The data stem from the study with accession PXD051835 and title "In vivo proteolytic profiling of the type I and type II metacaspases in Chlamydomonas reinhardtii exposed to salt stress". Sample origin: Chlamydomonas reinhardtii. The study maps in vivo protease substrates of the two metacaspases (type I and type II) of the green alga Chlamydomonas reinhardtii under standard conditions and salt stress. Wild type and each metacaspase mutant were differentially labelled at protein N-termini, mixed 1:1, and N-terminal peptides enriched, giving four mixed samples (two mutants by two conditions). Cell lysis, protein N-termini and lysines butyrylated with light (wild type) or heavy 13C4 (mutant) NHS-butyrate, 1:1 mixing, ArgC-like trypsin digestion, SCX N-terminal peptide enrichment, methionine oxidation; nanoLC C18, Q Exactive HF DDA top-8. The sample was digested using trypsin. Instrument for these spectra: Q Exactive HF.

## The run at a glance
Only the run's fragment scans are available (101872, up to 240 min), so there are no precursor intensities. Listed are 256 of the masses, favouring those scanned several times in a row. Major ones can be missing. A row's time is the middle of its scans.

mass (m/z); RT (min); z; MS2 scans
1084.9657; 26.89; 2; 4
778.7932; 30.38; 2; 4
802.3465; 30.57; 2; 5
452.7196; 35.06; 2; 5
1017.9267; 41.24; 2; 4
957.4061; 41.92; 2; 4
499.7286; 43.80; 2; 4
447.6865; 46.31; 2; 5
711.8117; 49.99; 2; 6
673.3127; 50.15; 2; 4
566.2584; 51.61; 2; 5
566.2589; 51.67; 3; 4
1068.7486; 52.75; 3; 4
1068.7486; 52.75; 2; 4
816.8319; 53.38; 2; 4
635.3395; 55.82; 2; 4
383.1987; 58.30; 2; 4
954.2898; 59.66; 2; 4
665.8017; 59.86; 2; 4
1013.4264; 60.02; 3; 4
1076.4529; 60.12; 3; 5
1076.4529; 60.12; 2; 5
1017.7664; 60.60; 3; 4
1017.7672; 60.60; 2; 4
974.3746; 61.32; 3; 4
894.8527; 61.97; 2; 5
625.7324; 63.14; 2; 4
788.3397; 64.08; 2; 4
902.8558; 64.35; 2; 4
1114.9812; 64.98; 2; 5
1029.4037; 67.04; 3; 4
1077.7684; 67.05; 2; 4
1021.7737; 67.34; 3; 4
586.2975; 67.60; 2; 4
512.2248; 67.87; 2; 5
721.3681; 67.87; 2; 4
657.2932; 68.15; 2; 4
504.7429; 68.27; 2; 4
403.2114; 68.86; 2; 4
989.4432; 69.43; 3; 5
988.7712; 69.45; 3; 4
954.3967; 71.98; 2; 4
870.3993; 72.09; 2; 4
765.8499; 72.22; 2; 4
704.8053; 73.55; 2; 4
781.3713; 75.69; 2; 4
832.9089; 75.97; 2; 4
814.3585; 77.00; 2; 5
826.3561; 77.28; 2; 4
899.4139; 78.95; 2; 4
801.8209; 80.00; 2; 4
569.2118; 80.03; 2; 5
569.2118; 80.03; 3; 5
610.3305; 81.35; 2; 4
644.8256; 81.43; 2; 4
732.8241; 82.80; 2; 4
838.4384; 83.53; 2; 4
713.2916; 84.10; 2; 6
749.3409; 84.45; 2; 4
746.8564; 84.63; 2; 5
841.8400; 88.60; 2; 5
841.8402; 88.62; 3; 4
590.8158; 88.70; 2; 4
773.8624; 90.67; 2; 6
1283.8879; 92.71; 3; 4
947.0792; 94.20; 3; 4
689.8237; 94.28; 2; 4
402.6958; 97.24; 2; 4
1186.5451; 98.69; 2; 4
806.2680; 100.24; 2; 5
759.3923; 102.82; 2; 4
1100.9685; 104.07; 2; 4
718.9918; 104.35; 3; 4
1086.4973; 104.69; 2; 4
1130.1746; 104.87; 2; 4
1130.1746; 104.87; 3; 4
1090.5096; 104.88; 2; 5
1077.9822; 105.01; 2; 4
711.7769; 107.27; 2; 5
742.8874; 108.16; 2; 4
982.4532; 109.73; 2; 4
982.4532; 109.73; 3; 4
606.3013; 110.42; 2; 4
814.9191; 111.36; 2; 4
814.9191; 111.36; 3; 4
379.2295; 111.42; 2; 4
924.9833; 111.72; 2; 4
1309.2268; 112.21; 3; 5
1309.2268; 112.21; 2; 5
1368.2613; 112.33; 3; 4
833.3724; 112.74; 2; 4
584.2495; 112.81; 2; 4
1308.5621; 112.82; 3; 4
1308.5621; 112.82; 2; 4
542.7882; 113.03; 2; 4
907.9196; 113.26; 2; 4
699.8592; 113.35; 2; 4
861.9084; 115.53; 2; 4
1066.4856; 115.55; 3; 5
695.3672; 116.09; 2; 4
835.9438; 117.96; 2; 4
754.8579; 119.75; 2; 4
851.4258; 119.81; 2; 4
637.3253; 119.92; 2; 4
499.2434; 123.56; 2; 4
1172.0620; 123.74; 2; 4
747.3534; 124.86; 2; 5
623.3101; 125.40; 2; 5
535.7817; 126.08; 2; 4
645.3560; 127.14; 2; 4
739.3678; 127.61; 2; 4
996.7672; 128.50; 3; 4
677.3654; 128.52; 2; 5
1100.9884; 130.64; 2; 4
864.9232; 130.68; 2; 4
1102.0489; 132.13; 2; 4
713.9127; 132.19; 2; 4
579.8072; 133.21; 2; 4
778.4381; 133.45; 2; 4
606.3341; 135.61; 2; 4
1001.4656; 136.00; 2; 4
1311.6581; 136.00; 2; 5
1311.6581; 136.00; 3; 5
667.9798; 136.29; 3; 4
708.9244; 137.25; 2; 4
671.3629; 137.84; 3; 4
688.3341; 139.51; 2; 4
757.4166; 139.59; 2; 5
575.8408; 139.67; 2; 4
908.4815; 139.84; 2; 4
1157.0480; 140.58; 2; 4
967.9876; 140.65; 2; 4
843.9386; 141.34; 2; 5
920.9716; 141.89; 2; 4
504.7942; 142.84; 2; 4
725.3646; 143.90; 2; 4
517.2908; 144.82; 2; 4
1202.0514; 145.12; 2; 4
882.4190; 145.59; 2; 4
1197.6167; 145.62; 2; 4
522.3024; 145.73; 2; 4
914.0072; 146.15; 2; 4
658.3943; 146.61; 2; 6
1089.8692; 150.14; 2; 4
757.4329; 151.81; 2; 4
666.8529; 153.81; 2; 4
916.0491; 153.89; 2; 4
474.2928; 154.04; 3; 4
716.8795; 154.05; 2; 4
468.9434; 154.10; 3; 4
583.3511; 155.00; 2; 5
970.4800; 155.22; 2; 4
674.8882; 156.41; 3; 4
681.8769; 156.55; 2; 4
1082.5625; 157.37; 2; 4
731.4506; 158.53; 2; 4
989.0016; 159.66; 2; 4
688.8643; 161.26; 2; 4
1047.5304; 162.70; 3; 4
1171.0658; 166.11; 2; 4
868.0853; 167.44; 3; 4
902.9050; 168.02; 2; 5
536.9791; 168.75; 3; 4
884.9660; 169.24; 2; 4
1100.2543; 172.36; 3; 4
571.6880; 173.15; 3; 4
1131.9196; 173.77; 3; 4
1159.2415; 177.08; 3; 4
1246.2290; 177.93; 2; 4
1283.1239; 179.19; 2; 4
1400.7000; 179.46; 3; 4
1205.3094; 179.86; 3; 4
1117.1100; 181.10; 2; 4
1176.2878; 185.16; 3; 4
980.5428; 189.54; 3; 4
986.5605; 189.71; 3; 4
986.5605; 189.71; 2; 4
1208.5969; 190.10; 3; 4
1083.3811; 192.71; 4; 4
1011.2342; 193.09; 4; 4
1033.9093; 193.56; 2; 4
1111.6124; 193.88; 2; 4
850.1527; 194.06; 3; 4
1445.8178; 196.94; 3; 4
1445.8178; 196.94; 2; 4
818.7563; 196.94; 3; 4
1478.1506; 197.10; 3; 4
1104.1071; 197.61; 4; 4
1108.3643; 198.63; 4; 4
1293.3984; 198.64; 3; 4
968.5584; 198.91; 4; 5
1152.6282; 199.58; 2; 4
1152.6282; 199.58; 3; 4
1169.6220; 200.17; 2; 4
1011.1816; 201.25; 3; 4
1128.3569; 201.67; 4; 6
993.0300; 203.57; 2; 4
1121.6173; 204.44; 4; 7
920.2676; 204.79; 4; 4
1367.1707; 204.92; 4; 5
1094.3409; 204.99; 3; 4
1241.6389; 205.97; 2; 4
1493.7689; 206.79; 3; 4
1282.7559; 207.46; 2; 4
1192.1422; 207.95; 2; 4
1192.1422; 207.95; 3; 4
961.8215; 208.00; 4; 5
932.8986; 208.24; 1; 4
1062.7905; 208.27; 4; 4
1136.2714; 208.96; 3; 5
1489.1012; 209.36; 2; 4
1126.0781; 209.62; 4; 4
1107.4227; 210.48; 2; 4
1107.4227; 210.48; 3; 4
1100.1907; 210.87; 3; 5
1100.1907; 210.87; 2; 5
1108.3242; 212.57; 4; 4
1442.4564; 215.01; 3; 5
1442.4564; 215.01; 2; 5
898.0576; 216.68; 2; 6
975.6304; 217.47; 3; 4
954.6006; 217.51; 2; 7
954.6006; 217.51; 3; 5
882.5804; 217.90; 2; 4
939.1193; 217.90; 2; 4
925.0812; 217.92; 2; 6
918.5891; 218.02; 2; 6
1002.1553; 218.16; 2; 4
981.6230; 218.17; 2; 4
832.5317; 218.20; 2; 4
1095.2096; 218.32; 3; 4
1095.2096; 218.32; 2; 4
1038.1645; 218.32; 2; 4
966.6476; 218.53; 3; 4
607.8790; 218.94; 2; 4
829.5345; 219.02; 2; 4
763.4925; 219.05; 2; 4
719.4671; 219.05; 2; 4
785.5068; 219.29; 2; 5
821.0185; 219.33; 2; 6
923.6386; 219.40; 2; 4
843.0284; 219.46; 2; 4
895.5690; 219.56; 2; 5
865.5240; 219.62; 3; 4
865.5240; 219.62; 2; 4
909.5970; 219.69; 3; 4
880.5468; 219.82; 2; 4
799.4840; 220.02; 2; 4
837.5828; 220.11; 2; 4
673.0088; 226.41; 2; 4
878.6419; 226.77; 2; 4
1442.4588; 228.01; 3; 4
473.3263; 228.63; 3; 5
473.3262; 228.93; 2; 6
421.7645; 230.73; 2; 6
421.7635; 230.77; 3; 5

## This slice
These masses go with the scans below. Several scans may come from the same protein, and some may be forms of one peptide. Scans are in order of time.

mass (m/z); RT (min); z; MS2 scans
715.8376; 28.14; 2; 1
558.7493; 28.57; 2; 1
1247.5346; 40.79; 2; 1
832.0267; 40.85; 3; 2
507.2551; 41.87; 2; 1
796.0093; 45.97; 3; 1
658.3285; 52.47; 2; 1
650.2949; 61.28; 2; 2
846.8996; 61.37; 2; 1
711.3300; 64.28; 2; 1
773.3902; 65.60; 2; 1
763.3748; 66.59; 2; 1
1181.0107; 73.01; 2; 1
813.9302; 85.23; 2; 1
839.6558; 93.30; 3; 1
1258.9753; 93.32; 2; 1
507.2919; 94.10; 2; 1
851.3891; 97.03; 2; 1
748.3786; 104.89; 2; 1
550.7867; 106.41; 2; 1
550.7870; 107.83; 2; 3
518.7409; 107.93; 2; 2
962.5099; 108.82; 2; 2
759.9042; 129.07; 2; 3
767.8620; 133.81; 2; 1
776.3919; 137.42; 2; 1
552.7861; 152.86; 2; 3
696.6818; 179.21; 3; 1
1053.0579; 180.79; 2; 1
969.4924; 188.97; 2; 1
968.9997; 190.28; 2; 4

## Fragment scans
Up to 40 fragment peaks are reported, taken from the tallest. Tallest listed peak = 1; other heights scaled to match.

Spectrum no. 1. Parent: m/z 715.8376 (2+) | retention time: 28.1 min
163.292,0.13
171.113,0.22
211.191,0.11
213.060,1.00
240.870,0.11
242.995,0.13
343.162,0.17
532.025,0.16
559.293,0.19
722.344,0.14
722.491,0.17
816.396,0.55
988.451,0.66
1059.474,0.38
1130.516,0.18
Putative IDs:
1) VAEAAGDGAEAAGGQR at M+1 [fairly confident]
Interpreted peaks: 171.113 = b2 | 343.162 = int. AEAA | 559.293 = y6 | 816.396 = y9 | 988.451 = y11 | 1059.474 = y12 | 1130.516 = y13

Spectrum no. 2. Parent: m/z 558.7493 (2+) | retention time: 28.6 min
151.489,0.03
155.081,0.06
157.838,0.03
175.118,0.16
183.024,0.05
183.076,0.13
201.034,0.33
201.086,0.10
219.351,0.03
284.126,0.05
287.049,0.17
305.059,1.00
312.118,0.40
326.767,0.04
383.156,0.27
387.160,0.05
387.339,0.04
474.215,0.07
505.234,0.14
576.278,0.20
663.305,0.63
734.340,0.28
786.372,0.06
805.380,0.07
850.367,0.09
Putative IDs:
1) [Gln->pyro-Glu]-QAEAASATNDR [confident]
Interpreted peaks: 155.081 = a2 | 175.118 = y1 | 183.076 = b2 | 201.086 = int. AE | 284.126 = a3 | 312.118 = b3 | 383.156 = b4 | 387.160 = y3-NH3 | 505.234 = y4 | 576.278 = y5 | 663.305 = y6 | 734.340 = y7 | 805.380 = y8

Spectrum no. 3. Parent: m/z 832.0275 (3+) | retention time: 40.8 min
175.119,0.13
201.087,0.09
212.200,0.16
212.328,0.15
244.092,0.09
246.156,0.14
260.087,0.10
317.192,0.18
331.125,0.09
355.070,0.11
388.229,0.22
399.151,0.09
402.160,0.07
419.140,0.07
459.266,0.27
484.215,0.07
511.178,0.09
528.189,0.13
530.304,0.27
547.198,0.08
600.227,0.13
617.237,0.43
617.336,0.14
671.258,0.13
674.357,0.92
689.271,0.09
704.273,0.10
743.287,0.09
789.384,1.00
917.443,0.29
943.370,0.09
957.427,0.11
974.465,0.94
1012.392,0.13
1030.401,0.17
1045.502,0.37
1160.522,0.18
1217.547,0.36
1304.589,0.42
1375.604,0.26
Putative IDs:
1) SSEDGAAAGSQSAASGDAGQDGSAAAAAR [confident]
Interpreted peaks: 175.119 = y1 | 244.092 = int. QD | 246.156 = y2 | 260.087 = int. SGD | 317.192 = y3 | 331.125 = int. ASGD | 388.229 = y4 | 419.140 = b4 | 459.266 = y5 | 530.304 = y6 | 547.198 = b6 | 600.227 = b7-H2O | 617.336 = y7 | 671.258 = b8-H2O | 674.357 = y8 | 689.271 = b8 | 789.384 = y9 | 917.443 = y10 | 943.370 = b11-H2O | 974.465 = y11 | 1030.401 = b12-H2O | 1045.502 = y12 | 1160.522 = y13 | 1217.547 = y14 | 1304.589 = y15

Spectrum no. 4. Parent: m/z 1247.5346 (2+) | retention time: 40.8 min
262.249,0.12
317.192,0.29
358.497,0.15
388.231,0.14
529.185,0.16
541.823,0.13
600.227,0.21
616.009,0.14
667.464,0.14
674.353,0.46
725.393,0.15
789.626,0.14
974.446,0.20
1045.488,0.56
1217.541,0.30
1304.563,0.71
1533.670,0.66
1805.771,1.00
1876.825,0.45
Same neutral mass as scan 3, at another charge and at about the same time. The peaks in common include that scan's y3, y4, y8, y11, y12, y14 and y15.
Putative IDs:
1) SSEDGAAAGSQSAASGDAGQDGSAAAAAR [fairly confident]
Interpreted peaks: 317.192 = y3 | 388.231 = y4 | 529.185 = b6-H2O | 600.227 = b7-H2O | 674.353 = y8 | 974.446 = y11 | 1045.488 = y12 | 1217.541 = y14 | 1304.563 = y15 | 1533.670 = y18 | 1805.771 = y21 | 1876.825 = y22

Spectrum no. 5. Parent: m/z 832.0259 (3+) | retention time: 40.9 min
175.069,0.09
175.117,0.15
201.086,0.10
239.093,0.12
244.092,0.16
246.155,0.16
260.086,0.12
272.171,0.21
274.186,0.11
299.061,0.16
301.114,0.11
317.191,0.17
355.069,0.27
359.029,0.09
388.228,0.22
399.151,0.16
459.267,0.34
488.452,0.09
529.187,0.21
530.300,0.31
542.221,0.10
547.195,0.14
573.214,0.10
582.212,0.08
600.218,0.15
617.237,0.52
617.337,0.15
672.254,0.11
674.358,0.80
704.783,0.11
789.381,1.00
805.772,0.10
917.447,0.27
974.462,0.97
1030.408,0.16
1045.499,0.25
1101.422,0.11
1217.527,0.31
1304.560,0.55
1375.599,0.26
The same neutral mass as scan 4, in a different charge state and at about the same time. The peaks in common include scan 4's y3, y4, y8, y11, y12, y14 and y15.
Putative IDs:
1) SSEDGAAAGSQSAASGDAGQDGSAAAAAR [confident]
Interpreted peaks: 175.069 = b2 | 175.117 = y1 | 244.092 = int. QD | 246.155 = y2 | 260.086 = int. SGD | 301.114 = int. GQD | 317.191 = y3 | 388.228 = y4 | 459.267 = y5 | 529.187 = b6-H2O | 530.300 = y6 | 547.195 = b6 | 600.218 = b7-H2O | 617.337 = y7 | 674.358 = y8 | 789.381 = y9 | 917.447 = y10 | 974.462 = y11 | 1030.408 = b12-H2O | 1045.499 = y12 | 1101.422 = b13-H2O | 1217.527 = y14 | 1304.560 = y15 | 1375.599 = y16

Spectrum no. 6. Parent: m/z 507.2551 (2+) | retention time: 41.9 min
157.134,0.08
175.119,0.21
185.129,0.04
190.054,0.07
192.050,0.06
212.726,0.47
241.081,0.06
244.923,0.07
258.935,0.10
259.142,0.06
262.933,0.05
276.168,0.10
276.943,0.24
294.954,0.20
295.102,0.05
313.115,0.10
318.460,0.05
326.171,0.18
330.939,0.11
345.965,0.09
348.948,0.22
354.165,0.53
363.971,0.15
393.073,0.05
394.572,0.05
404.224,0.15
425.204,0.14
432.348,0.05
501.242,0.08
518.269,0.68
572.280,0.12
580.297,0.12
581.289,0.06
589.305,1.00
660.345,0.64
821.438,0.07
Putative IDs:
1) [Gln->pyro-Glu]-QELAANQTR [confident]
Interpreted peaks: 157.134 = int. LA-CO | 175.119 = y1 | 185.129 = int. LA | 241.081 = b2 | 259.142 = y2-NH3 | 276.168 = y2 | 326.171 = a3 | 354.165 = b3 | 404.224 = y3 | 425.204 = b4 | 501.242 = y4-NH3 | 518.269 = y4 | 572.280 = y5-NH3 | 589.305 = y5 | 660.345 = y6

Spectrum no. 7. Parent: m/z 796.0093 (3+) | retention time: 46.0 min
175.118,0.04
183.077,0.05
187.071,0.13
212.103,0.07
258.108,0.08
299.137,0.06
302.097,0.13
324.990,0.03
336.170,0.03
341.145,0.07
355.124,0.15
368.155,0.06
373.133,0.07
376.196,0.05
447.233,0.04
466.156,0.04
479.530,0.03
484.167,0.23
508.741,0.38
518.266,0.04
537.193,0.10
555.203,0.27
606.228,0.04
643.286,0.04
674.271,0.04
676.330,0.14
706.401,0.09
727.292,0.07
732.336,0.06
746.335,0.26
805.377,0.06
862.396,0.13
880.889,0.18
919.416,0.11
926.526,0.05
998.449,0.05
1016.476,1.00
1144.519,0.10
Putative IDs:
1) [Gln->pyro-Glu]-QADGEAAPNSSGSSGAPGGEGTAAGSGR [confident]
Interpreted peaks: 175.118 = y1 | 183.077 = b2 | 187.071 = int. AD | 212.103 = int. PN | 258.108 = int. GEA | 302.097 = int. DGE | 341.145 = int. PGGE | 355.124 = b4 | 373.133 = int. ADGE | 376.196 = y4 | 447.233 = y5 | 466.156 = b5-H2O | 484.167 = b5 | 508.741 = y12++ | 518.266 = y6 | 537.193 = b6-H2O | 555.203 = b6 | 676.330 = y8 | 805.377 = y9 | 862.396 = y10 | 880.889 = y21++ | 919.416 = y11 | 998.449 = y12-H2O | 1016.476 = y12 | 1144.519 = y14

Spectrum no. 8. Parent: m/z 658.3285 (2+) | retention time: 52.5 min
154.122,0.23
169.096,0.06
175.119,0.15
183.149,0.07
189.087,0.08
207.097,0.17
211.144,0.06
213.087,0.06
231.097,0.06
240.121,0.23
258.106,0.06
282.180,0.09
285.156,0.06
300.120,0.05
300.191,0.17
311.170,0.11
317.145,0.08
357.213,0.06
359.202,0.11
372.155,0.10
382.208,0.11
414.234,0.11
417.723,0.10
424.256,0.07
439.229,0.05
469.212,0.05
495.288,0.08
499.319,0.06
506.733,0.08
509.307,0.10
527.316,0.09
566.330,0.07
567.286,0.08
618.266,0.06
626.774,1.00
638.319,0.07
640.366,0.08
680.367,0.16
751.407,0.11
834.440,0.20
Putative IDs:
1) LPAAAAGGAATEQTS [confident]
Interpreted peaks: 183.149 = a2 | 189.087 = y2-H2O | 207.097 = y2 | 211.144 = b2 | 282.180 = b3 | 285.156 = int. AAAA | 311.170 = int. PAAA | 317.145 = y3-H2O | 382.208 = int. PAAAA | 424.256 = b5 | 439.229 = int. PAAAAG | 495.288 = b6 | 618.266 = y6-H2O | 680.367 = b9 | 751.407 = b10 | 834.440 = b11-H2O

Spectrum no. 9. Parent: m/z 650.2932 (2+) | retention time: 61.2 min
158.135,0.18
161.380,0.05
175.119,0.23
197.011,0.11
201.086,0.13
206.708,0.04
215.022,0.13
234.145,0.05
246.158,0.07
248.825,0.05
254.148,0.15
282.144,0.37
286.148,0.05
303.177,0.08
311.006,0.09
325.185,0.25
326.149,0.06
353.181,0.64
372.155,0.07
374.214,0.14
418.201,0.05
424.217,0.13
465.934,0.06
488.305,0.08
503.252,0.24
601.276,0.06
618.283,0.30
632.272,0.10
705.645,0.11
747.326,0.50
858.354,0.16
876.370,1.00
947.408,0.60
Putative IDs:
1) [Gln->pyro-Glu]-QGLAAEEDEAQR [confident]
Interpreted peaks: 175.119 = y1 | 201.086 = int. AE | 254.148 = a3 | 282.144 = b3 | 286.148 = y2-NH3 | 303.177 = y2 | 325.185 = a4 | 353.181 = b4 | 374.214 = y3 | 424.217 = b5 | 503.252 = y4 | 618.283 = y5 | 747.326 = y6 | 858.354 = y7-H2O | 876.370 = y7 | 947.408 = y8

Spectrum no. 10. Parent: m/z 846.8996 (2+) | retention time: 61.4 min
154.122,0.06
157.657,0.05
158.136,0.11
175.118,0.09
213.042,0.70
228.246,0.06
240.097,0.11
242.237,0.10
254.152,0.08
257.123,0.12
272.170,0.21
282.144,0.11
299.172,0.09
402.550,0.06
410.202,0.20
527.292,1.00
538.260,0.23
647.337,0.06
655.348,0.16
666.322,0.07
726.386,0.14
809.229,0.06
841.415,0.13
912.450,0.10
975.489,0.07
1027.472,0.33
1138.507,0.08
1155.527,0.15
Putative IDs:
1) [Gln->pyro-Glu]-QGLQQQDADAQPSAPR [confident]
Interpreted peaks: 175.118 = y1 | 254.152 = a3 | 257.123 = int. QQ | 272.170 = y2 | 282.144 = b3 | 299.172 = int. GLQ | 410.202 = b4 | 527.292 = y5 | 538.260 = b5 | 655.348 = y6 | 666.322 = b6 | 726.386 = y7 | 841.415 = y8 | 912.450 = y9 | 1027.472 = y10 | 1138.507 = y11-NH3 | 1155.527 = y11

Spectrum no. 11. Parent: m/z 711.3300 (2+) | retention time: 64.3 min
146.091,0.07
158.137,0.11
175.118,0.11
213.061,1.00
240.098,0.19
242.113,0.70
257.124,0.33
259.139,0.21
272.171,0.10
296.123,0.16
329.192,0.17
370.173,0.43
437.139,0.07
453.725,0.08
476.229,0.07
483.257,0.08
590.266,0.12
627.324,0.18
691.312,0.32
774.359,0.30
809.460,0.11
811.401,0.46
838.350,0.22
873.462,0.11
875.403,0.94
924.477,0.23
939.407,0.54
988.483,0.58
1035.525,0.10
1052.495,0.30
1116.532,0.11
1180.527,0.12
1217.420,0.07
Putative IDs:
1) [Acetyl]-AQQLTM[Oxidation]TNM[Oxidation]GPR [confident]
Interpreted peaks: 175.118 = y1 | 242.113 = b2 | 272.171 = y2 | 329.192 = y3 | 370.173 = b3 | 476.229 = y4 | 483.257 = b4 | 590.266 = y5 | 627.324 = y6-CH4SO | 691.312 = y6 | 774.359 = y7-CH4SO | 838.350 = y7 | 875.403 = y8-CH4SO | 939.407 = y8 | 988.483 = y9-CH4SO | 1052.495 = y9 | 1180.527 = y10

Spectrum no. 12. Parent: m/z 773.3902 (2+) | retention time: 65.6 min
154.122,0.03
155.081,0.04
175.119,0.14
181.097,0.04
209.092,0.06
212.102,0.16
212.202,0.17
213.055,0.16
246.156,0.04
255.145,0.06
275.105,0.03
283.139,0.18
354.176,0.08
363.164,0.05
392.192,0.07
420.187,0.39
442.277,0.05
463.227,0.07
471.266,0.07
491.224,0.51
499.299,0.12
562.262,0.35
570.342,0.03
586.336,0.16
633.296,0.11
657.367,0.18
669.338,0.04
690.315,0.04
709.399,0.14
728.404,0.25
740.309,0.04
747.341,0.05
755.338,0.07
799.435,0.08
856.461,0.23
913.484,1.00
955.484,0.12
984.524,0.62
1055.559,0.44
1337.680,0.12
Putative IDs:
1) [Gln->pyro-Glu]-QPPGGAAAGGAAASGPVAR [confident]
Interpreted peaks: 155.081 = int. PG | 175.119 = y1 | 181.097 = a2 | 209.092 = b2 | 212.102 = int. PGG | 246.156 = y2 | 283.139 = int. PGGA | 354.176 = int. PGGAA | 363.164 = b4 | 392.192 = a5 | 420.187 = b5 | 442.277 = y4 | 463.227 = a6 | 491.224 = b6 | 499.299 = y5 | 562.262 = b7 | 586.336 = y6 | 633.296 = b8 | 657.367 = y7 | 690.315 = b9 | 728.404 = y8 | 747.341 = b10 | 799.435 = y9 | 856.461 = y10 | 913.484 = y11 | 984.524 = y12 | 1055.559 = y13 | 1337.680 = y17

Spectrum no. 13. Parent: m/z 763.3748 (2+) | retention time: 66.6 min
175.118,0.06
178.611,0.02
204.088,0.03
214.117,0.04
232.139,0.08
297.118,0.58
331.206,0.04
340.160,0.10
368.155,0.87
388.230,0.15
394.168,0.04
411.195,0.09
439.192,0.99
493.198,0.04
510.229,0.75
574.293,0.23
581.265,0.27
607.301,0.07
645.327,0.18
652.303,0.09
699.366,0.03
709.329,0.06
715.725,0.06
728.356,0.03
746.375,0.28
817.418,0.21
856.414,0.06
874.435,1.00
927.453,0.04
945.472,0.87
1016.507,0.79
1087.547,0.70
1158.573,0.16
Putative IDs:
1) [Gln->pyro-Glu]-QGQAAAAAGATAGEGVGR [confident]
Interpreted peaks: 175.118 = y1 | 214.117 = int. AAA | 232.139 = y2 | 297.118 = b3 | 331.206 = y3 | 340.160 = a4 | 368.155 = b4 | 388.230 = y4 | 411.195 = a5 | 439.192 = b5 | 493.198 = b6-NH3 | 510.229 = b6 | 574.293 = y6 | 581.265 = b7 | 645.327 = y7 | 652.303 = b8 | 709.329 = b9 | 728.356 = y8-H2O | 746.375 = y8 | 817.418 = y9 | 856.414 = y10-H2O | 874.435 = y10 | 927.453 = y11-H2O | 945.472 = y11 | 1016.507 = y12 | 1087.547 = y13 | 1158.573 = y14

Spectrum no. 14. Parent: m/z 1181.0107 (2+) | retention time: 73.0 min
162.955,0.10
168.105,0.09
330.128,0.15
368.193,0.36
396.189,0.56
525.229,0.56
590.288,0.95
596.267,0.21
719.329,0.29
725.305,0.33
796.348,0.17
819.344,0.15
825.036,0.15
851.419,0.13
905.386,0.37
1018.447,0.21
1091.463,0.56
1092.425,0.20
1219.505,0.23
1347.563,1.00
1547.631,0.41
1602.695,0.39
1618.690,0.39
Putative IDs:
1) QQGVEAEAEAGAQGEGEEPSSSGR at M+1 [tentative]
2) Q[Deamidated]QGVEAEAEAGAQGEGEEPSSSGR [tentative]
The 1 Da shift has two readings: isotope or deamidation.
Interpreted peaks under the best match: 330.128 = int. EAE | 396.189 = b4-NH3 | 525.229 = b5-NH3 | 590.288 = y6 | 596.267 = b6-NH3 | 719.329 = y7 | 725.305 = b7-NH3 | 796.348 = b8-NH3 | 905.386 = y9 | 1091.463 = y11 | 1219.505 = y12 | 1347.563 = y14 | 1547.631 = y16 | 1618.690 = y17

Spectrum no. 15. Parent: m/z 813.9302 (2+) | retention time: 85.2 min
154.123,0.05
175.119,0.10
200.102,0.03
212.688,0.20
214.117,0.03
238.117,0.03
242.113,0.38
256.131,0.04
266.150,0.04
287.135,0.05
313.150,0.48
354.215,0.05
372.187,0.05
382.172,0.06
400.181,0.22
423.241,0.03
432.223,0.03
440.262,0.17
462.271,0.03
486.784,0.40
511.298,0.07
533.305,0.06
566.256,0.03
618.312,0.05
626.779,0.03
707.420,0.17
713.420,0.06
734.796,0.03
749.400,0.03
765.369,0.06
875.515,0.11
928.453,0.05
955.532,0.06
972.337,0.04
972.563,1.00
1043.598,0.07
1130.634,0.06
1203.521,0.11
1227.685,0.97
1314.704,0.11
Putative IDs:
1) [Acetyl]-AQASPSAPPAPVAPPAR [confident]
Interpreted peaks: 175.119 = y1 | 200.102 = int. QA | 214.117 = a2 | 238.117 = int. ASP-H2O | 242.113 = b2 | 256.131 = int. ASP | 266.150 = int. APP | 287.135 = int. QAS | 313.150 = b3 | 372.187 = a4 | 382.172 = b4-H2O | 400.181 = b4 | 440.262 = y4 | 462.271 = int. PPAPV | 486.784 = y10++ | 511.298 = y5 | 533.305 = int. PPAPVA | 566.256 = b6-H2O | 707.420 = y7 | 875.515 = y9 | 955.532 = y10-NH3 | 972.563 = y10 | 1043.598 = y11 | 1130.634 = y12 | 1227.685 = y13 | 1314.704 = y14

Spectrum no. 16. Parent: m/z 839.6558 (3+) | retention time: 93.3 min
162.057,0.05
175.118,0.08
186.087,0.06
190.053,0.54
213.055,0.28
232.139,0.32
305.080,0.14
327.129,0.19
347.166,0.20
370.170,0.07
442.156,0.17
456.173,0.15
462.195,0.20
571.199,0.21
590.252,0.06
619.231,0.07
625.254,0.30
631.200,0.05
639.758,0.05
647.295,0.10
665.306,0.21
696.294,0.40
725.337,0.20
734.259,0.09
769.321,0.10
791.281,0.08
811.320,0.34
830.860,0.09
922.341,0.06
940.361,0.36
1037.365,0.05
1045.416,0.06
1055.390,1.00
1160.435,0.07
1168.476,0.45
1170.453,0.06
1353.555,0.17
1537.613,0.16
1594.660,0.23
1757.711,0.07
Putative IDs:
1) [Acetyl]-M[Oxidation]DPNDEYGPSGQIDEDAYDDGR [confident]
Interpreted peaks: 162.057 = a1 | 175.118 = y1 | 186.087 = int. GQ | 190.053 = b1 | 232.139 = y2 | 305.080 = b2 | 327.129 = int. DPN | 347.166 = y3 | 370.170 = int. PSGQ | 442.156 = int. DPND | 456.173 = int. PNDE | 462.195 = y4 | 619.231 = int. PNDEY | 625.254 = y5 | 631.200 = b5 | 639.758 = y11-H2O++ | 696.294 = y6 | 769.321 = y14++ | 811.320 = y7 | 922.341 = y8-H2O | 940.361 = y8 | 1055.390 = y9 | 1168.476 = y10 | 1353.555 = y12 | 1594.660 = y15 | 1757.711 = y16

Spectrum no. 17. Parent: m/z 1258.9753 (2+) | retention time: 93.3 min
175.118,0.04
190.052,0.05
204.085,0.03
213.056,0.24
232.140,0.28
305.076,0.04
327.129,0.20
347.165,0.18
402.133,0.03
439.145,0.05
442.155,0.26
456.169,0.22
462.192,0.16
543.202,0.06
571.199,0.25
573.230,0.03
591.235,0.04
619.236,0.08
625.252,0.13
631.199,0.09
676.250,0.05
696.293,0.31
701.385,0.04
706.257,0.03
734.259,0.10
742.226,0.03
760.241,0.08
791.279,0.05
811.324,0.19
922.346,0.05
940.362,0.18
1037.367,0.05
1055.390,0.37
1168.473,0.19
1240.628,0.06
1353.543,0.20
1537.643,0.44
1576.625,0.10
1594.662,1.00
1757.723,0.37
Same neutral mass as scan 16, in a different charge state and at about the same time. The peaks in common include that scan's y6, y7, y8, y9, y10, y12, y15 and y16.
Putative IDs:
1) [Acetyl]-M[Oxidation]DPNDEYGPSGQIDEDAYDDGR [fairly confident]
Interpreted peaks: 175.118 = y1 | 190.052 = b1 | 232.140 = y2 | 305.076 = b2 | 327.129 = int. DPN | 347.165 = y3 | 402.133 = b3 | 442.155 = int. DPND | 456.169 = int. PNDE | 462.192 = y4 | 619.236 = int. PNDEY | 625.252 = y5 | 631.199 = b5 | 696.293 = y6 | 742.226 = b6-H2O | 760.241 = b6 | 811.324 = y7 | 922.346 = y8-H2O | 940.362 = y8 | 1037.367 = y9-H2O | 1055.390 = y9 | 1168.473 = y10 | 1353.543 = y12 | 1537.643 = y14 | 1576.625 = y15-H2O | 1594.662 = y15 | 1757.723 = y16

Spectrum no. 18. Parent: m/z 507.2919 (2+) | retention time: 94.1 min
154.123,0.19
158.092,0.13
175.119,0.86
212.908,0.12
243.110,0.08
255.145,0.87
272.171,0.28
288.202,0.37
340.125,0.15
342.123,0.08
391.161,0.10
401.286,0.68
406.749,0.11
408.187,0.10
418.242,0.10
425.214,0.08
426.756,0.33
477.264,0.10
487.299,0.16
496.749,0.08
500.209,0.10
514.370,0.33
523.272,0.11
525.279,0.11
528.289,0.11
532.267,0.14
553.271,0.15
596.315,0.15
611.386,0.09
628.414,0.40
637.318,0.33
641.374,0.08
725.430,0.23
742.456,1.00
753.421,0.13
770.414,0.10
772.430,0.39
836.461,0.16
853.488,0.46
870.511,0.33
Putative IDs:
1) [Acetyl]-TQNNILIR [confident]
Interpreted peaks: 158.092 = y1-NH3 | 175.119 = y1 | 243.110 = int. QN | 288.202 = y2 | 401.286 = y3 | 500.209 = b4 | 514.370 = y4 | 611.386 = y5-NH3 | 628.414 = y5 | 725.430 = y6-NH3 | 742.456 = y6 | 853.488 = y7-NH3 | 870.511 = y7

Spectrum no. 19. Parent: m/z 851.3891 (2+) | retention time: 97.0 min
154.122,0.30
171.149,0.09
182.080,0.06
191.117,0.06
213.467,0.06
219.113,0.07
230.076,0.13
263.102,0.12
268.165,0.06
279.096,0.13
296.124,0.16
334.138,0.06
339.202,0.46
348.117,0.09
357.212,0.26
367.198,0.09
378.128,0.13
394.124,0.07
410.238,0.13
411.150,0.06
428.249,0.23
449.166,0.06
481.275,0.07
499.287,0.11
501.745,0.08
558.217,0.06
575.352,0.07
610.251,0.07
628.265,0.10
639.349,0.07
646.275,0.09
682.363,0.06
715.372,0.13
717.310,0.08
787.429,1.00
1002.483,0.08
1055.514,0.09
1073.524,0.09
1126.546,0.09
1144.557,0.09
Putative IDs:
1) ASK[Butyryl]AAGGSSTGGAAFDNY [fairly confident]
Interpreted peaks: 182.080 = y1 | 191.117 = int. AF-CO | 219.113 = int. AF | 230.076 = int. DN | 263.102 = int. FD | 279.096 = y2-NH3 | 296.124 = y2 | 334.138 = int. AFD | 339.202 = b3-H2O | 357.212 = b3 | 394.124 = y3-NH3 | 410.238 = b4-H2O | 411.150 = y3 | 428.249 = b4 | 481.275 = b5-H2O | 499.287 = b5 | 501.745 = b12++ | 558.217 = y4 | 1002.483 = b12 | 1055.514 = b13-H2O | 1073.524 = b13 | 1126.546 = b14-H2O | 1144.557 = b14

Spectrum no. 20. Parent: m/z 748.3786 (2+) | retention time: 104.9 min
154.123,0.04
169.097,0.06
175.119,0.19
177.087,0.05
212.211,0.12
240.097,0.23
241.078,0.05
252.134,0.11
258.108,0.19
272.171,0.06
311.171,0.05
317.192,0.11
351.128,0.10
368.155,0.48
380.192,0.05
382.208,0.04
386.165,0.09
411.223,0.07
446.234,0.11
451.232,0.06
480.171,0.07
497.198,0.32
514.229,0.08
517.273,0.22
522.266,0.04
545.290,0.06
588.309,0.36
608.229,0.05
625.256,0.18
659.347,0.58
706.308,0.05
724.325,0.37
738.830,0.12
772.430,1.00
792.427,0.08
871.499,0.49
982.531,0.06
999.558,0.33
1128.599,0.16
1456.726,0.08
Putative IDs:
1) [Gln->pyro-Glu]-QQQEQVLAAAEAAR [confident]
Interpreted peaks: 175.119 = y1 | 240.097 = b2 | 258.108 = int. QE | 317.192 = y3 | 351.128 = b3-NH3 | 368.155 = b3 | 386.165 = int. QQE | 446.234 = y4 | 480.171 = b4-NH3 | 497.198 = b4 | 517.273 = y5 | 588.309 = y6 | 608.229 = b5-NH3 | 625.256 = b5 | 659.347 = y7 | 706.308 = b6-H2O | 724.325 = b6 | 772.430 = y8 | 871.499 = y9 | 982.531 = y10-NH3 | 999.558 = y10 | 1128.599 = y11

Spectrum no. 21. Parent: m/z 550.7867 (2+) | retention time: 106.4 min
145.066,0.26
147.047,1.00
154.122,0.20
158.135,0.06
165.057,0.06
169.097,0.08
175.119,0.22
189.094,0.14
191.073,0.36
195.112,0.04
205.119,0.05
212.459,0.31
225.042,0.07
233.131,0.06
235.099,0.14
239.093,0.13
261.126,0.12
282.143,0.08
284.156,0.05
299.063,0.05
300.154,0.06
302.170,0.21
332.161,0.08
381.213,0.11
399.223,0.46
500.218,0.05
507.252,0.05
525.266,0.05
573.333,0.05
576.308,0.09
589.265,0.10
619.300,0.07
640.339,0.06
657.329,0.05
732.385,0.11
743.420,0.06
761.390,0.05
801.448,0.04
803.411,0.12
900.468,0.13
Putative IDs:
1) M[Oxidation]LAEGALPPSV [fairly confident]
Interpreted peaks: 205.119 = y2 | 233.131 = a2 | 261.126 = b2 | 282.143 = int. PPS | 284.156 = y3-H2O | 302.170 = y3 | 332.161 = b3 | 381.213 = y4-H2O | 399.223 = y4 | 500.218 = b5-H2O | 525.266 = b6-CH4SO | 589.265 = b6

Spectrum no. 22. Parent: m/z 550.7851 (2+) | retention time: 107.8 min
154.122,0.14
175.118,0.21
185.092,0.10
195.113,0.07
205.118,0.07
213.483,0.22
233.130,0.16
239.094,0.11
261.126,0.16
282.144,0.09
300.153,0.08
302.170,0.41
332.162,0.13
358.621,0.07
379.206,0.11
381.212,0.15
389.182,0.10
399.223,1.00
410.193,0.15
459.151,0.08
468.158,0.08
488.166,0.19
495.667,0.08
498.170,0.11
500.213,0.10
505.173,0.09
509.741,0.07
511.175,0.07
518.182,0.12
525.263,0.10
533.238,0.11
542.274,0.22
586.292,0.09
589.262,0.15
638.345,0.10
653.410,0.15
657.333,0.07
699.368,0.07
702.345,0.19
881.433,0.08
The same precursor as scan 21. The peaks in common include that scan's b2, b3, b6, y2, y3 and y4.
Putative IDs:
1) M[Oxidation]LAEGALPPSV [fairly confident]
Interpreted peaks: 185.092 = int. PS | 195.113 = int. PP | 205.118 = y2 | 233.130 = a2 | 261.126 = b2 | 282.144 = int. PPS | 302.170 = y3 | 332.162 = b3 | 381.212 = y4-H2O | 399.223 = y4 | 500.213 = b5-H2O | 525.263 = b6-CH4SO | 542.274 = precursor-NH3++ | 589.262 = b6 | 638.345 = b7-CH4SO | 702.345 = b7

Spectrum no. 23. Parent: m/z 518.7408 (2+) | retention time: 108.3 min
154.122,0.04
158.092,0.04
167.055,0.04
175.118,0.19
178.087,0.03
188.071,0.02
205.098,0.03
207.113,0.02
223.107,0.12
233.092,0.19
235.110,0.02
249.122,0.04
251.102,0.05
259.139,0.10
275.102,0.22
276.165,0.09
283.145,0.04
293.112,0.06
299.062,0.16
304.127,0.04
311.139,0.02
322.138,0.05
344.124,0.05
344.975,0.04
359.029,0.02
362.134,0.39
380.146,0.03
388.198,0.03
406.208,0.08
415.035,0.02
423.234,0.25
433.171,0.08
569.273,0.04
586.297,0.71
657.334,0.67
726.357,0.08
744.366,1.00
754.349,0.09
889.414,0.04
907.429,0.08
Putative IDs:
1) [Acetyl]-SYSAYFTR [confident]
Interpreted peaks: 158.092 = y1-NH3 | 175.118 = y1 | 223.107 = int. YS-CO | 233.092 = int. YS-H2O | 249.122 = int. FT | 251.102 = int. YS | 259.139 = y2-NH3 | 275.102 = b2-H2O | 276.165 = y2 | 283.145 = int. YF-CO | 293.112 = b2 | 304.127 = int. YSA-H2O | 311.139 = int. YF | 322.138 = int. YSA | 362.134 = b3-H2O | 380.146 = b3 | 406.208 = y3-NH3 | 423.234 = y3 | 433.171 = b4-H2O | 569.273 = y4-NH3 | 586.297 = y4 | 657.334 = y5 | 726.357 = y6-H2O | 744.366 = y6 | 889.414 = y7-H2O | 907.429 = y7

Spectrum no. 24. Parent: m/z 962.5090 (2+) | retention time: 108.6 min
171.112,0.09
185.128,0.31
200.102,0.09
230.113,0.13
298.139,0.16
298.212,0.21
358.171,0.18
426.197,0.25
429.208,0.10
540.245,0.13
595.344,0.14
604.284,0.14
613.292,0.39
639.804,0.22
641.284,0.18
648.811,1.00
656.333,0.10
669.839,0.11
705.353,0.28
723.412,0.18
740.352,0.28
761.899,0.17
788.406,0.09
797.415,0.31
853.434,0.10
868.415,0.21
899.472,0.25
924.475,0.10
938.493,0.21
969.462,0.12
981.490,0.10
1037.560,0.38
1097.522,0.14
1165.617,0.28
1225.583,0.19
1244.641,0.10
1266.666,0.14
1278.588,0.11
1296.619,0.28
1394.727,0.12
Putative IDs:
1) LALPAEQSQVQTQQAVAAA [confident]
Interpreted peaks: 185.128 = b2 | 298.139 = int. PAE | 298.212 = b3 | 358.171 = int. QTQ | 426.197 = int. PAEQ | 429.208 = int. TQQA | 595.344 = b6 | 641.284 = int. PAEQSQ | 938.493 = b9 | 1037.560 = b10 | 1165.617 = b11 | 1266.666 = b12 | 1394.727 = b13

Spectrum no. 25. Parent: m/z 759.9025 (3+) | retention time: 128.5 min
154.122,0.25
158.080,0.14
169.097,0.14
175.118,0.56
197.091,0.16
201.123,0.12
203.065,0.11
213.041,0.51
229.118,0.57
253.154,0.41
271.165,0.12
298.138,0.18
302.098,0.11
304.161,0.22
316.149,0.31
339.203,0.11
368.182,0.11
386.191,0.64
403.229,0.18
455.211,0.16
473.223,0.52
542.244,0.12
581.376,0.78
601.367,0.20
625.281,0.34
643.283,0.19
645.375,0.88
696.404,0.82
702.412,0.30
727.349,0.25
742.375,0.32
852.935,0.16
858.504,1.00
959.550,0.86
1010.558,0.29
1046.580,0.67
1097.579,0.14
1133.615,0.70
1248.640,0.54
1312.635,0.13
Putative IDs: unknown

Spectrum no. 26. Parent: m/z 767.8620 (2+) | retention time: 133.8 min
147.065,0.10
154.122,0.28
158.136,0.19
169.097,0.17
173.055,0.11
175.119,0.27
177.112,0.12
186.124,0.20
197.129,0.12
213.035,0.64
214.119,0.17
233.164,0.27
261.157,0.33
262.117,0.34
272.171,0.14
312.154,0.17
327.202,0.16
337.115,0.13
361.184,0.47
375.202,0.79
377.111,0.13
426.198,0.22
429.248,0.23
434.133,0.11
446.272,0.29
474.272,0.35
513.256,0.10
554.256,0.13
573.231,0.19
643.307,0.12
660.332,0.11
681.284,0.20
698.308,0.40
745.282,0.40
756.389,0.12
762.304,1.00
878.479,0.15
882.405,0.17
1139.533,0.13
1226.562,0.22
Putative IDs:
1) IFNVLGEPVDNM[Oxidation]GN [fairly confident]
Interpreted peaks: 173.055 = y2-NH3 | 233.164 = a2 | 261.157 = b2 | 312.154 = int. PVD | 327.202 = int. NVL | 337.115 = y3 | 361.184 = int. FNV | 375.202 = b3 | 377.111 = int. DNM[Oxidation] | 426.198 = int. PVDN | 434.133 = y4-NH3 | 446.272 = a4 | 474.272 = b4 | 573.231 = int. PVDNM[Oxidation] | 698.308 = y7-CH4SO | 745.282 = y7-NH3 | 756.389 = b7-NH3 | 762.304 = y7

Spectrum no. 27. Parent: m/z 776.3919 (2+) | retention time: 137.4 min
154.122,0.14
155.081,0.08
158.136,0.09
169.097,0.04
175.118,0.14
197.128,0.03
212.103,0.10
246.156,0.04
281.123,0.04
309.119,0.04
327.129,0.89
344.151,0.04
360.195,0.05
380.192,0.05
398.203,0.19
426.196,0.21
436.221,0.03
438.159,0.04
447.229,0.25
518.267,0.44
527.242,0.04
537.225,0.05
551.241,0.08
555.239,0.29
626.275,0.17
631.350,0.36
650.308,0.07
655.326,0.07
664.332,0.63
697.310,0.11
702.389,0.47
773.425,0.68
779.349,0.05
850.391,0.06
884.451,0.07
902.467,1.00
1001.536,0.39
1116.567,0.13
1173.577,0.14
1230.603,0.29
Putative IDs:
1) [Gln->pyro-Glu]-QLPGGDVEAALASNAR [confident]
Interpreted peaks: 155.081 = int. PG | 175.118 = y1 | 197.128 = a2 | 212.103 = int. PGG | 246.156 = y2 | 327.129 = int. PGGD | 360.195 = y3 | 426.196 = int. PGGDV | 436.221 = b5 | 447.229 = y4 | 518.267 = y5 | 551.241 = b6 | 555.239 = int. PGGDVE | 631.350 = y6 | 650.308 = b7 | 655.326 = y14-H2O++ | 664.332 = y14++ | 702.389 = y7 | 773.425 = y8 | 779.349 = b8 | 850.391 = b9 | 884.451 = y9-H2O | 902.467 = y9 | 1001.536 = y10 | 1116.567 = y11 | 1173.577 = y12 | 1230.603 = y13

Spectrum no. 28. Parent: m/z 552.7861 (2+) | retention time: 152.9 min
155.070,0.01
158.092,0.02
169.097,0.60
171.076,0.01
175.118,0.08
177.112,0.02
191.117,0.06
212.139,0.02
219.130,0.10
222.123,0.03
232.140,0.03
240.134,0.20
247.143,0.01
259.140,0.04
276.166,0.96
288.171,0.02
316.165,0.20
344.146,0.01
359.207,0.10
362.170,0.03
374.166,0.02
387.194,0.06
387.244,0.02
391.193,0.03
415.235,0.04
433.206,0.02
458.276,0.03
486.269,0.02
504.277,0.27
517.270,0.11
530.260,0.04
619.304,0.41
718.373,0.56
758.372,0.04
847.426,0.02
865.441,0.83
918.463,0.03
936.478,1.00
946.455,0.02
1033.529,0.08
Putative IDs:
1) APAFVDLDTR [confident]
Interpreted peaks: 158.092 = y1-NH3 | 169.097 = b2 | 175.118 = y1 | 212.139 = a3 | 222.123 = b3-H2O | 240.134 = b3 | 247.143 = int. FV | 259.140 = y2-NH3 | 276.166 = y2 | 316.165 = int. PAF | 344.146 = int. DLD | 362.170 = int. FVD | 374.166 = y3-NH3 | 391.193 = y3 | 415.235 = int. PAFV | 433.206 = int. AFVD | 458.276 = a5 | 486.269 = b5 | 504.277 = y4 | 517.270 = y9++ | 530.260 = int. PAFVD | 619.304 = y5 | 718.373 = y6 | 847.426 = y7-H2O | 865.441 = y7 | 918.463 = y8-H2O | 936.478 = y8 | 1033.529 = y9

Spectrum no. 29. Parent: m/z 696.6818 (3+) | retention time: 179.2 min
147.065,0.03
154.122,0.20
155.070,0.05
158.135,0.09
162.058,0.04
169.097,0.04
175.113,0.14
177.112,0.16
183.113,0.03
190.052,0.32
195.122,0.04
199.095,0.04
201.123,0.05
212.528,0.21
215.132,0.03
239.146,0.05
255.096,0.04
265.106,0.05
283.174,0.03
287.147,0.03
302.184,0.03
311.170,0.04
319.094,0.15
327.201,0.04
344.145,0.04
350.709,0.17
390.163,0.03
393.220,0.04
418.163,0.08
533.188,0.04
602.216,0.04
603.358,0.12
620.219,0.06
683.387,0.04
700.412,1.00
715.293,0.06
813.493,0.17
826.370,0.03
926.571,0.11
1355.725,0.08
Putative IDs:
1) [Acetyl]-M[Oxidation]EVDSIADGGELLPPIAFR [confident]
Interpreted peaks: 162.058 = a1 | 183.113 = int. SI-H2O | 190.052 = b1 | 201.123 = int. SI | 255.096 = b2-CH4SO | 302.184 = y5++ | 319.094 = b2 | 344.145 = int. EVD | 350.709 = y6++ | 390.163 = a3 | 393.220 = y3 | 418.163 = b3 | 533.188 = b4 | 603.358 = y5 | 620.219 = b5 | 683.387 = y6-NH3 | 700.412 = y6 | 715.293 = b6-H2O | 813.493 = y7 | 926.571 = y8 | 1355.725 = y13

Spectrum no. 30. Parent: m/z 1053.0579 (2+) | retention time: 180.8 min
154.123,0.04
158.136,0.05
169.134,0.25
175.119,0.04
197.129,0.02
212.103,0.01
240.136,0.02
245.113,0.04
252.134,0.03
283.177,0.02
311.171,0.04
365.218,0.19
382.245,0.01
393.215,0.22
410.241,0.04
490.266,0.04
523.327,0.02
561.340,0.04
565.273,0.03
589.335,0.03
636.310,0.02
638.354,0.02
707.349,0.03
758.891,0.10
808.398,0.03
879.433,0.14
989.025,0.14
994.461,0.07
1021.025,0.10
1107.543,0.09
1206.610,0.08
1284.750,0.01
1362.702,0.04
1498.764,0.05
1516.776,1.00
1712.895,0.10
Putative IDs:
1) [Gln->pyro-Glu]-QPALPVPGGVVLDATAAGDAFR [confident]
Interpreted peaks: 169.134 = int. PV-CO | 175.119 = y1 | 197.129 = int. PV | 212.103 = int. PGG | 252.134 = a3 | 311.171 = int. VPGG | 365.218 = a4 | 393.215 = b4 | 410.241 = int. PGGVV | 490.266 = b5 | 523.327 = int. PGGVVL | 561.340 = a6 | 565.273 = y5 | 589.335 = b6 | 636.310 = y6 | 707.349 = y7 | 758.891 = y16++ | 808.398 = y8 | 879.433 = y9 | 989.025 = y21-NH3++ | 994.461 = y10 | 1107.543 = y11 | 1206.610 = y12 | 1362.702 = y14 | 1498.764 = y16-H2O | 1516.776 = y16 | 1712.895 = b19

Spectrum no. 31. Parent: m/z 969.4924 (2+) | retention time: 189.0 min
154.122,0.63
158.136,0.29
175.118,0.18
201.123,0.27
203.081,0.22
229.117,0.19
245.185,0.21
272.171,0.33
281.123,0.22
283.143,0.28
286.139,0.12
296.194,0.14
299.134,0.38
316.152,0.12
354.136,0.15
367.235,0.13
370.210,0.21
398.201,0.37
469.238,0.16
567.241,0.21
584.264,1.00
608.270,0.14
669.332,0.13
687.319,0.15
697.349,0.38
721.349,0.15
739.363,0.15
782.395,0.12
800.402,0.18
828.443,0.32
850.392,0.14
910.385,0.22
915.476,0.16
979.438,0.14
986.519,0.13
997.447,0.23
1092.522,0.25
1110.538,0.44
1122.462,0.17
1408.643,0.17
Putative IDs:
1) FYN[Deamidated]TVIEELPSNVADLI [leaning]
Interpreted peaks: 245.185 = y2 | 281.123 = int. PSN-H2O | 283.143 = a2 | 286.139 = int. VAD | 299.134 = int. PSN | 398.201 = int. PSNV | 469.238 = int. PSNVA | 584.264 = int. PSNVAD | 608.270 = b5-H2O | 721.349 = b6-H2O | 739.363 = b6 | 828.443 = y8 | 850.392 = b7-H2O | 979.438 = b8-H2O | 997.447 = b8 | 1092.522 = b9-H2O | 1110.538 = b9

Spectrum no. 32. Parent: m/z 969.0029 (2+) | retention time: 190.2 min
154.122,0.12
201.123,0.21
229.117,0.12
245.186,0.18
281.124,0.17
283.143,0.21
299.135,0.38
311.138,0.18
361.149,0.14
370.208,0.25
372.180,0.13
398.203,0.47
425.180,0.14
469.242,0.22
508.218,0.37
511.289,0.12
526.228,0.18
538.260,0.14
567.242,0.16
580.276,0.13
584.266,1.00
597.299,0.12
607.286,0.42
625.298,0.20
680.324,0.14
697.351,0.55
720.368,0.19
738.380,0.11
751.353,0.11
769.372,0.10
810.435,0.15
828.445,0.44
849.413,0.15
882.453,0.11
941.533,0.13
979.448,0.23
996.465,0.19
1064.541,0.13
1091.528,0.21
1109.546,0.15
Putative IDs:
1) FYNTVIEELPSNVADLI [confident]
Interpreted peaks: 201.123 = int. TV | 229.117 = int. DL | 245.186 = y2 | 281.124 = int. PSN-H2O | 283.143 = a2 | 299.135 = int. PSN | 311.138 = b2 | 398.203 = int. PSNV | 425.180 = b3 | 469.242 = int. PSNVA | 508.218 = b4-H2O | 526.228 = b4 | 584.266 = int. PSNVAD | 597.299 = a5 | 607.286 = b5-H2O | 625.298 = b5 | 720.368 = b6-H2O | 738.380 = b6 | 810.435 = y8-H2O | 828.445 = y8 | 849.413 = b7-H2O | 941.533 = y9 | 979.448 = b8-NH3 | 996.465 = b8 | 1091.528 = b9-H2O | 1109.546 = b9

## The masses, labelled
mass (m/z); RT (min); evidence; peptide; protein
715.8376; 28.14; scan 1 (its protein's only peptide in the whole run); VAEAAGDGAEAAGGQR at M+1; Methylenetetrahydrofolate reductase (NAD(P)H) (A0A2K3CVC3) (rests on one peptide)
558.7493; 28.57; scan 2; [Gln->pyro-Glu]-QAEAASATNDR; UDP-3-O-acyl-N-acetylglucosamine deacetylase (A0A2K3CSZ9)
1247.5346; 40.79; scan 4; SSEDGAAAGSQSAASGDAGQDGSAAAAAR; Ribokinase (A0A2K3D4U7)
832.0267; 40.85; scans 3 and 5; SSEDGAAAGSQSAASGDAGQDGSAAAAAR; Ribokinase (A0A2K3D4U7)
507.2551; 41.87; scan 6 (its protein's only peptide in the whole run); [Gln->pyro-Glu]-QELAANQTR; Uncharacterized protein (A0A2K3CQF5) (rests on one peptide)
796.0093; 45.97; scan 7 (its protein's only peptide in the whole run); [Gln->pyro-Glu]-QADGEAAPNSSGSSGAPGGEGTAAGSGR; Aminotransferase class V domain-containing protein (A0A2K3D3B8) (rests on one peptide)
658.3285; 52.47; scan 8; LPAAAAGGAATEQTS; CMP/dCMP-type deaminase domain-containing protein (A8IIP4)
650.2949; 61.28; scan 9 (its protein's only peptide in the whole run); [Gln->pyro-Glu]-QGLAAEEDEAQR; FAP234 (rests on one peptide)
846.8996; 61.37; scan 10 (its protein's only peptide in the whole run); [Gln->pyro-Glu]-QGLQQQDADAQPSAPR; Cleavage/polyadenylation specificity factor A subunit N-terminal domain-containing protein (A0A2K3DY72) (rests on one peptide)
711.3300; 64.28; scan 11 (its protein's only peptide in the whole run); [Acetyl]-AQQLTM[Oxidation]TNM[Oxidation]GPR; Flagellar associated protein (A0A2K3E0D7) (rests on one peptide)
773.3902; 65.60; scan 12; [Gln->pyro-Glu]-QPPGGAAAGGAAASGPVAR; Uncharacterized protein (A0A2K3CXN7)
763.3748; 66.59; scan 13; [Gln->pyro-Glu]-QGQAAAAAGATAGEGVGR; Uncharacterized protein (A0A2K3CXN7)
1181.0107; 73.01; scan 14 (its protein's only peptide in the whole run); QQGVEAEAEAGAQGEGEEPSSSGR at M+1 (uncertain); Uncharacterized protein (A0A2K3CZT3) (rests on one peptide)
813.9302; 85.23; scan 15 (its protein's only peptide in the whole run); [Acetyl]-AQASPSAPPAPVAPPAR; Uncharacterized protein (A0A2K3E3T7) (rests on one peptide)
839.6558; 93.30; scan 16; [Acetyl]-M[Oxidation]DPNDEYGPSGQIDEDAYDDGR; Uncharacterized protein (A0A2K3DNX1)
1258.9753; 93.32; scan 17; [Acetyl]-M[Oxidation]DPNDEYGPSGQIDEDAYDDGR; Uncharacterized protein (A0A2K3DNX1)
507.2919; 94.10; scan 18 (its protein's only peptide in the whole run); [Acetyl]-TQNNILIR; ycf4 (rests on one peptide)
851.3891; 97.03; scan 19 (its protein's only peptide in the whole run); ASK[Butyryl]AAGGSSTGGAAFDNY; PHOT (rests on one peptide)
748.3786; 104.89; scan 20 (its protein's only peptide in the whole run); [Gln->pyro-Glu]-QQQEQVLAAAEAAR; Uncharacterized protein (A0A2K3DEX8) (rests on one peptide)
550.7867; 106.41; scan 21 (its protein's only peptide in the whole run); M[Oxidation]LAEGALPPSV; Methylenetetrahydrofolate reductase (NAD(P)H) (A0A2K3CVC3) (rests on one peptide)
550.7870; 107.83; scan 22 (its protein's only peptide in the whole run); M[Oxidation]LAEGALPPSV; Methylenetetrahydrofolate reductase (NAD(P)H) (A0A2K3CVC3) (rests on one peptide)
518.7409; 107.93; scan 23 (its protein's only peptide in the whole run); [Acetyl]-SYSAYFTR; Uncharacterized protein (A0A2K3D3A4) (rests on one peptide)
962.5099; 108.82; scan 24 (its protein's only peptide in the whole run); LALPAEQSQVQTQQAVAAA; Methionyl-tRNA formyltransferase, mitochondrial (A0A2K3D5I7) (rests on one peptide)
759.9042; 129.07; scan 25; unknown; -
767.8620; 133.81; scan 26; IFNVLGEPVDNM[Oxidation]GN; atpB
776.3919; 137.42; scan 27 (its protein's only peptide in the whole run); [Gln->pyro-Glu]-QLPGGDVEAALASNAR; Peptidase M3A/M3B catalytic domain-containing protein (A0A2K3DZZ0) (rests on one peptide)
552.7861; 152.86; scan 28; APAFVDLDTR; atpB
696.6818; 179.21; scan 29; [Acetyl]-M[Oxidation]EVDSIADGGELLPPIAFR; CMP/dCMP-type deaminase domain-containing protein (A8IIP4)
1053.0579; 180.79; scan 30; [Gln->pyro-Glu]-QPALPVPGGVVLDATAAGDAFR; Ribokinase (A0A2K3D4U7)
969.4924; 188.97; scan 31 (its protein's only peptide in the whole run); FYN[Deamidated]TVIEELPSNVADLI (uncertain); RNA helicase (A0A2K3DQS2), if the peptide is right (rests on one peptide)
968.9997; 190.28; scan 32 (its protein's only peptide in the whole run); FYNTVIEELPSNVADLI; RNA helicase (A0A2K3DQS2) (rests on one peptide)

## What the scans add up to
- Scans 1, 21 and 22: 2 peptides of Methylenetetrahydrofolate reductase (NAD(P)H) (CHLRE_16g676600v5, A0A2K3CVC3). These scans cover residues 215-230 and 447-457 of its 457 residues.
- Scans 3, 4, 5 and 30: 2 peptides of Ribokinase (CHLRE_12g531150v5, A0A2K3D4U7). These scans cover residues 345-366 and 576-604 of its 978 residues.
- Scans 8 and 29: 2 peptides of CMP/dCMP-type deaminase domain-containing protein (CHLRE_10g439200v5, A8IIP4). These scans cover residues 1-19 and 406-420 of its 420 residues.
- Scans 12 and 13: 2 peptides of Uncharacterized protein (CHLRE_14g617050v5, A0A2K3CXN7). These scans cover residues 448-465 and 1054-1072 of its 2298 residues.
- Scans 26 and 28: 2 peptides of ATP synthase subunit beta, chloroplastic (atpB, P06541). These scans cover residues 100-113 and 126-135 of its 481 residues.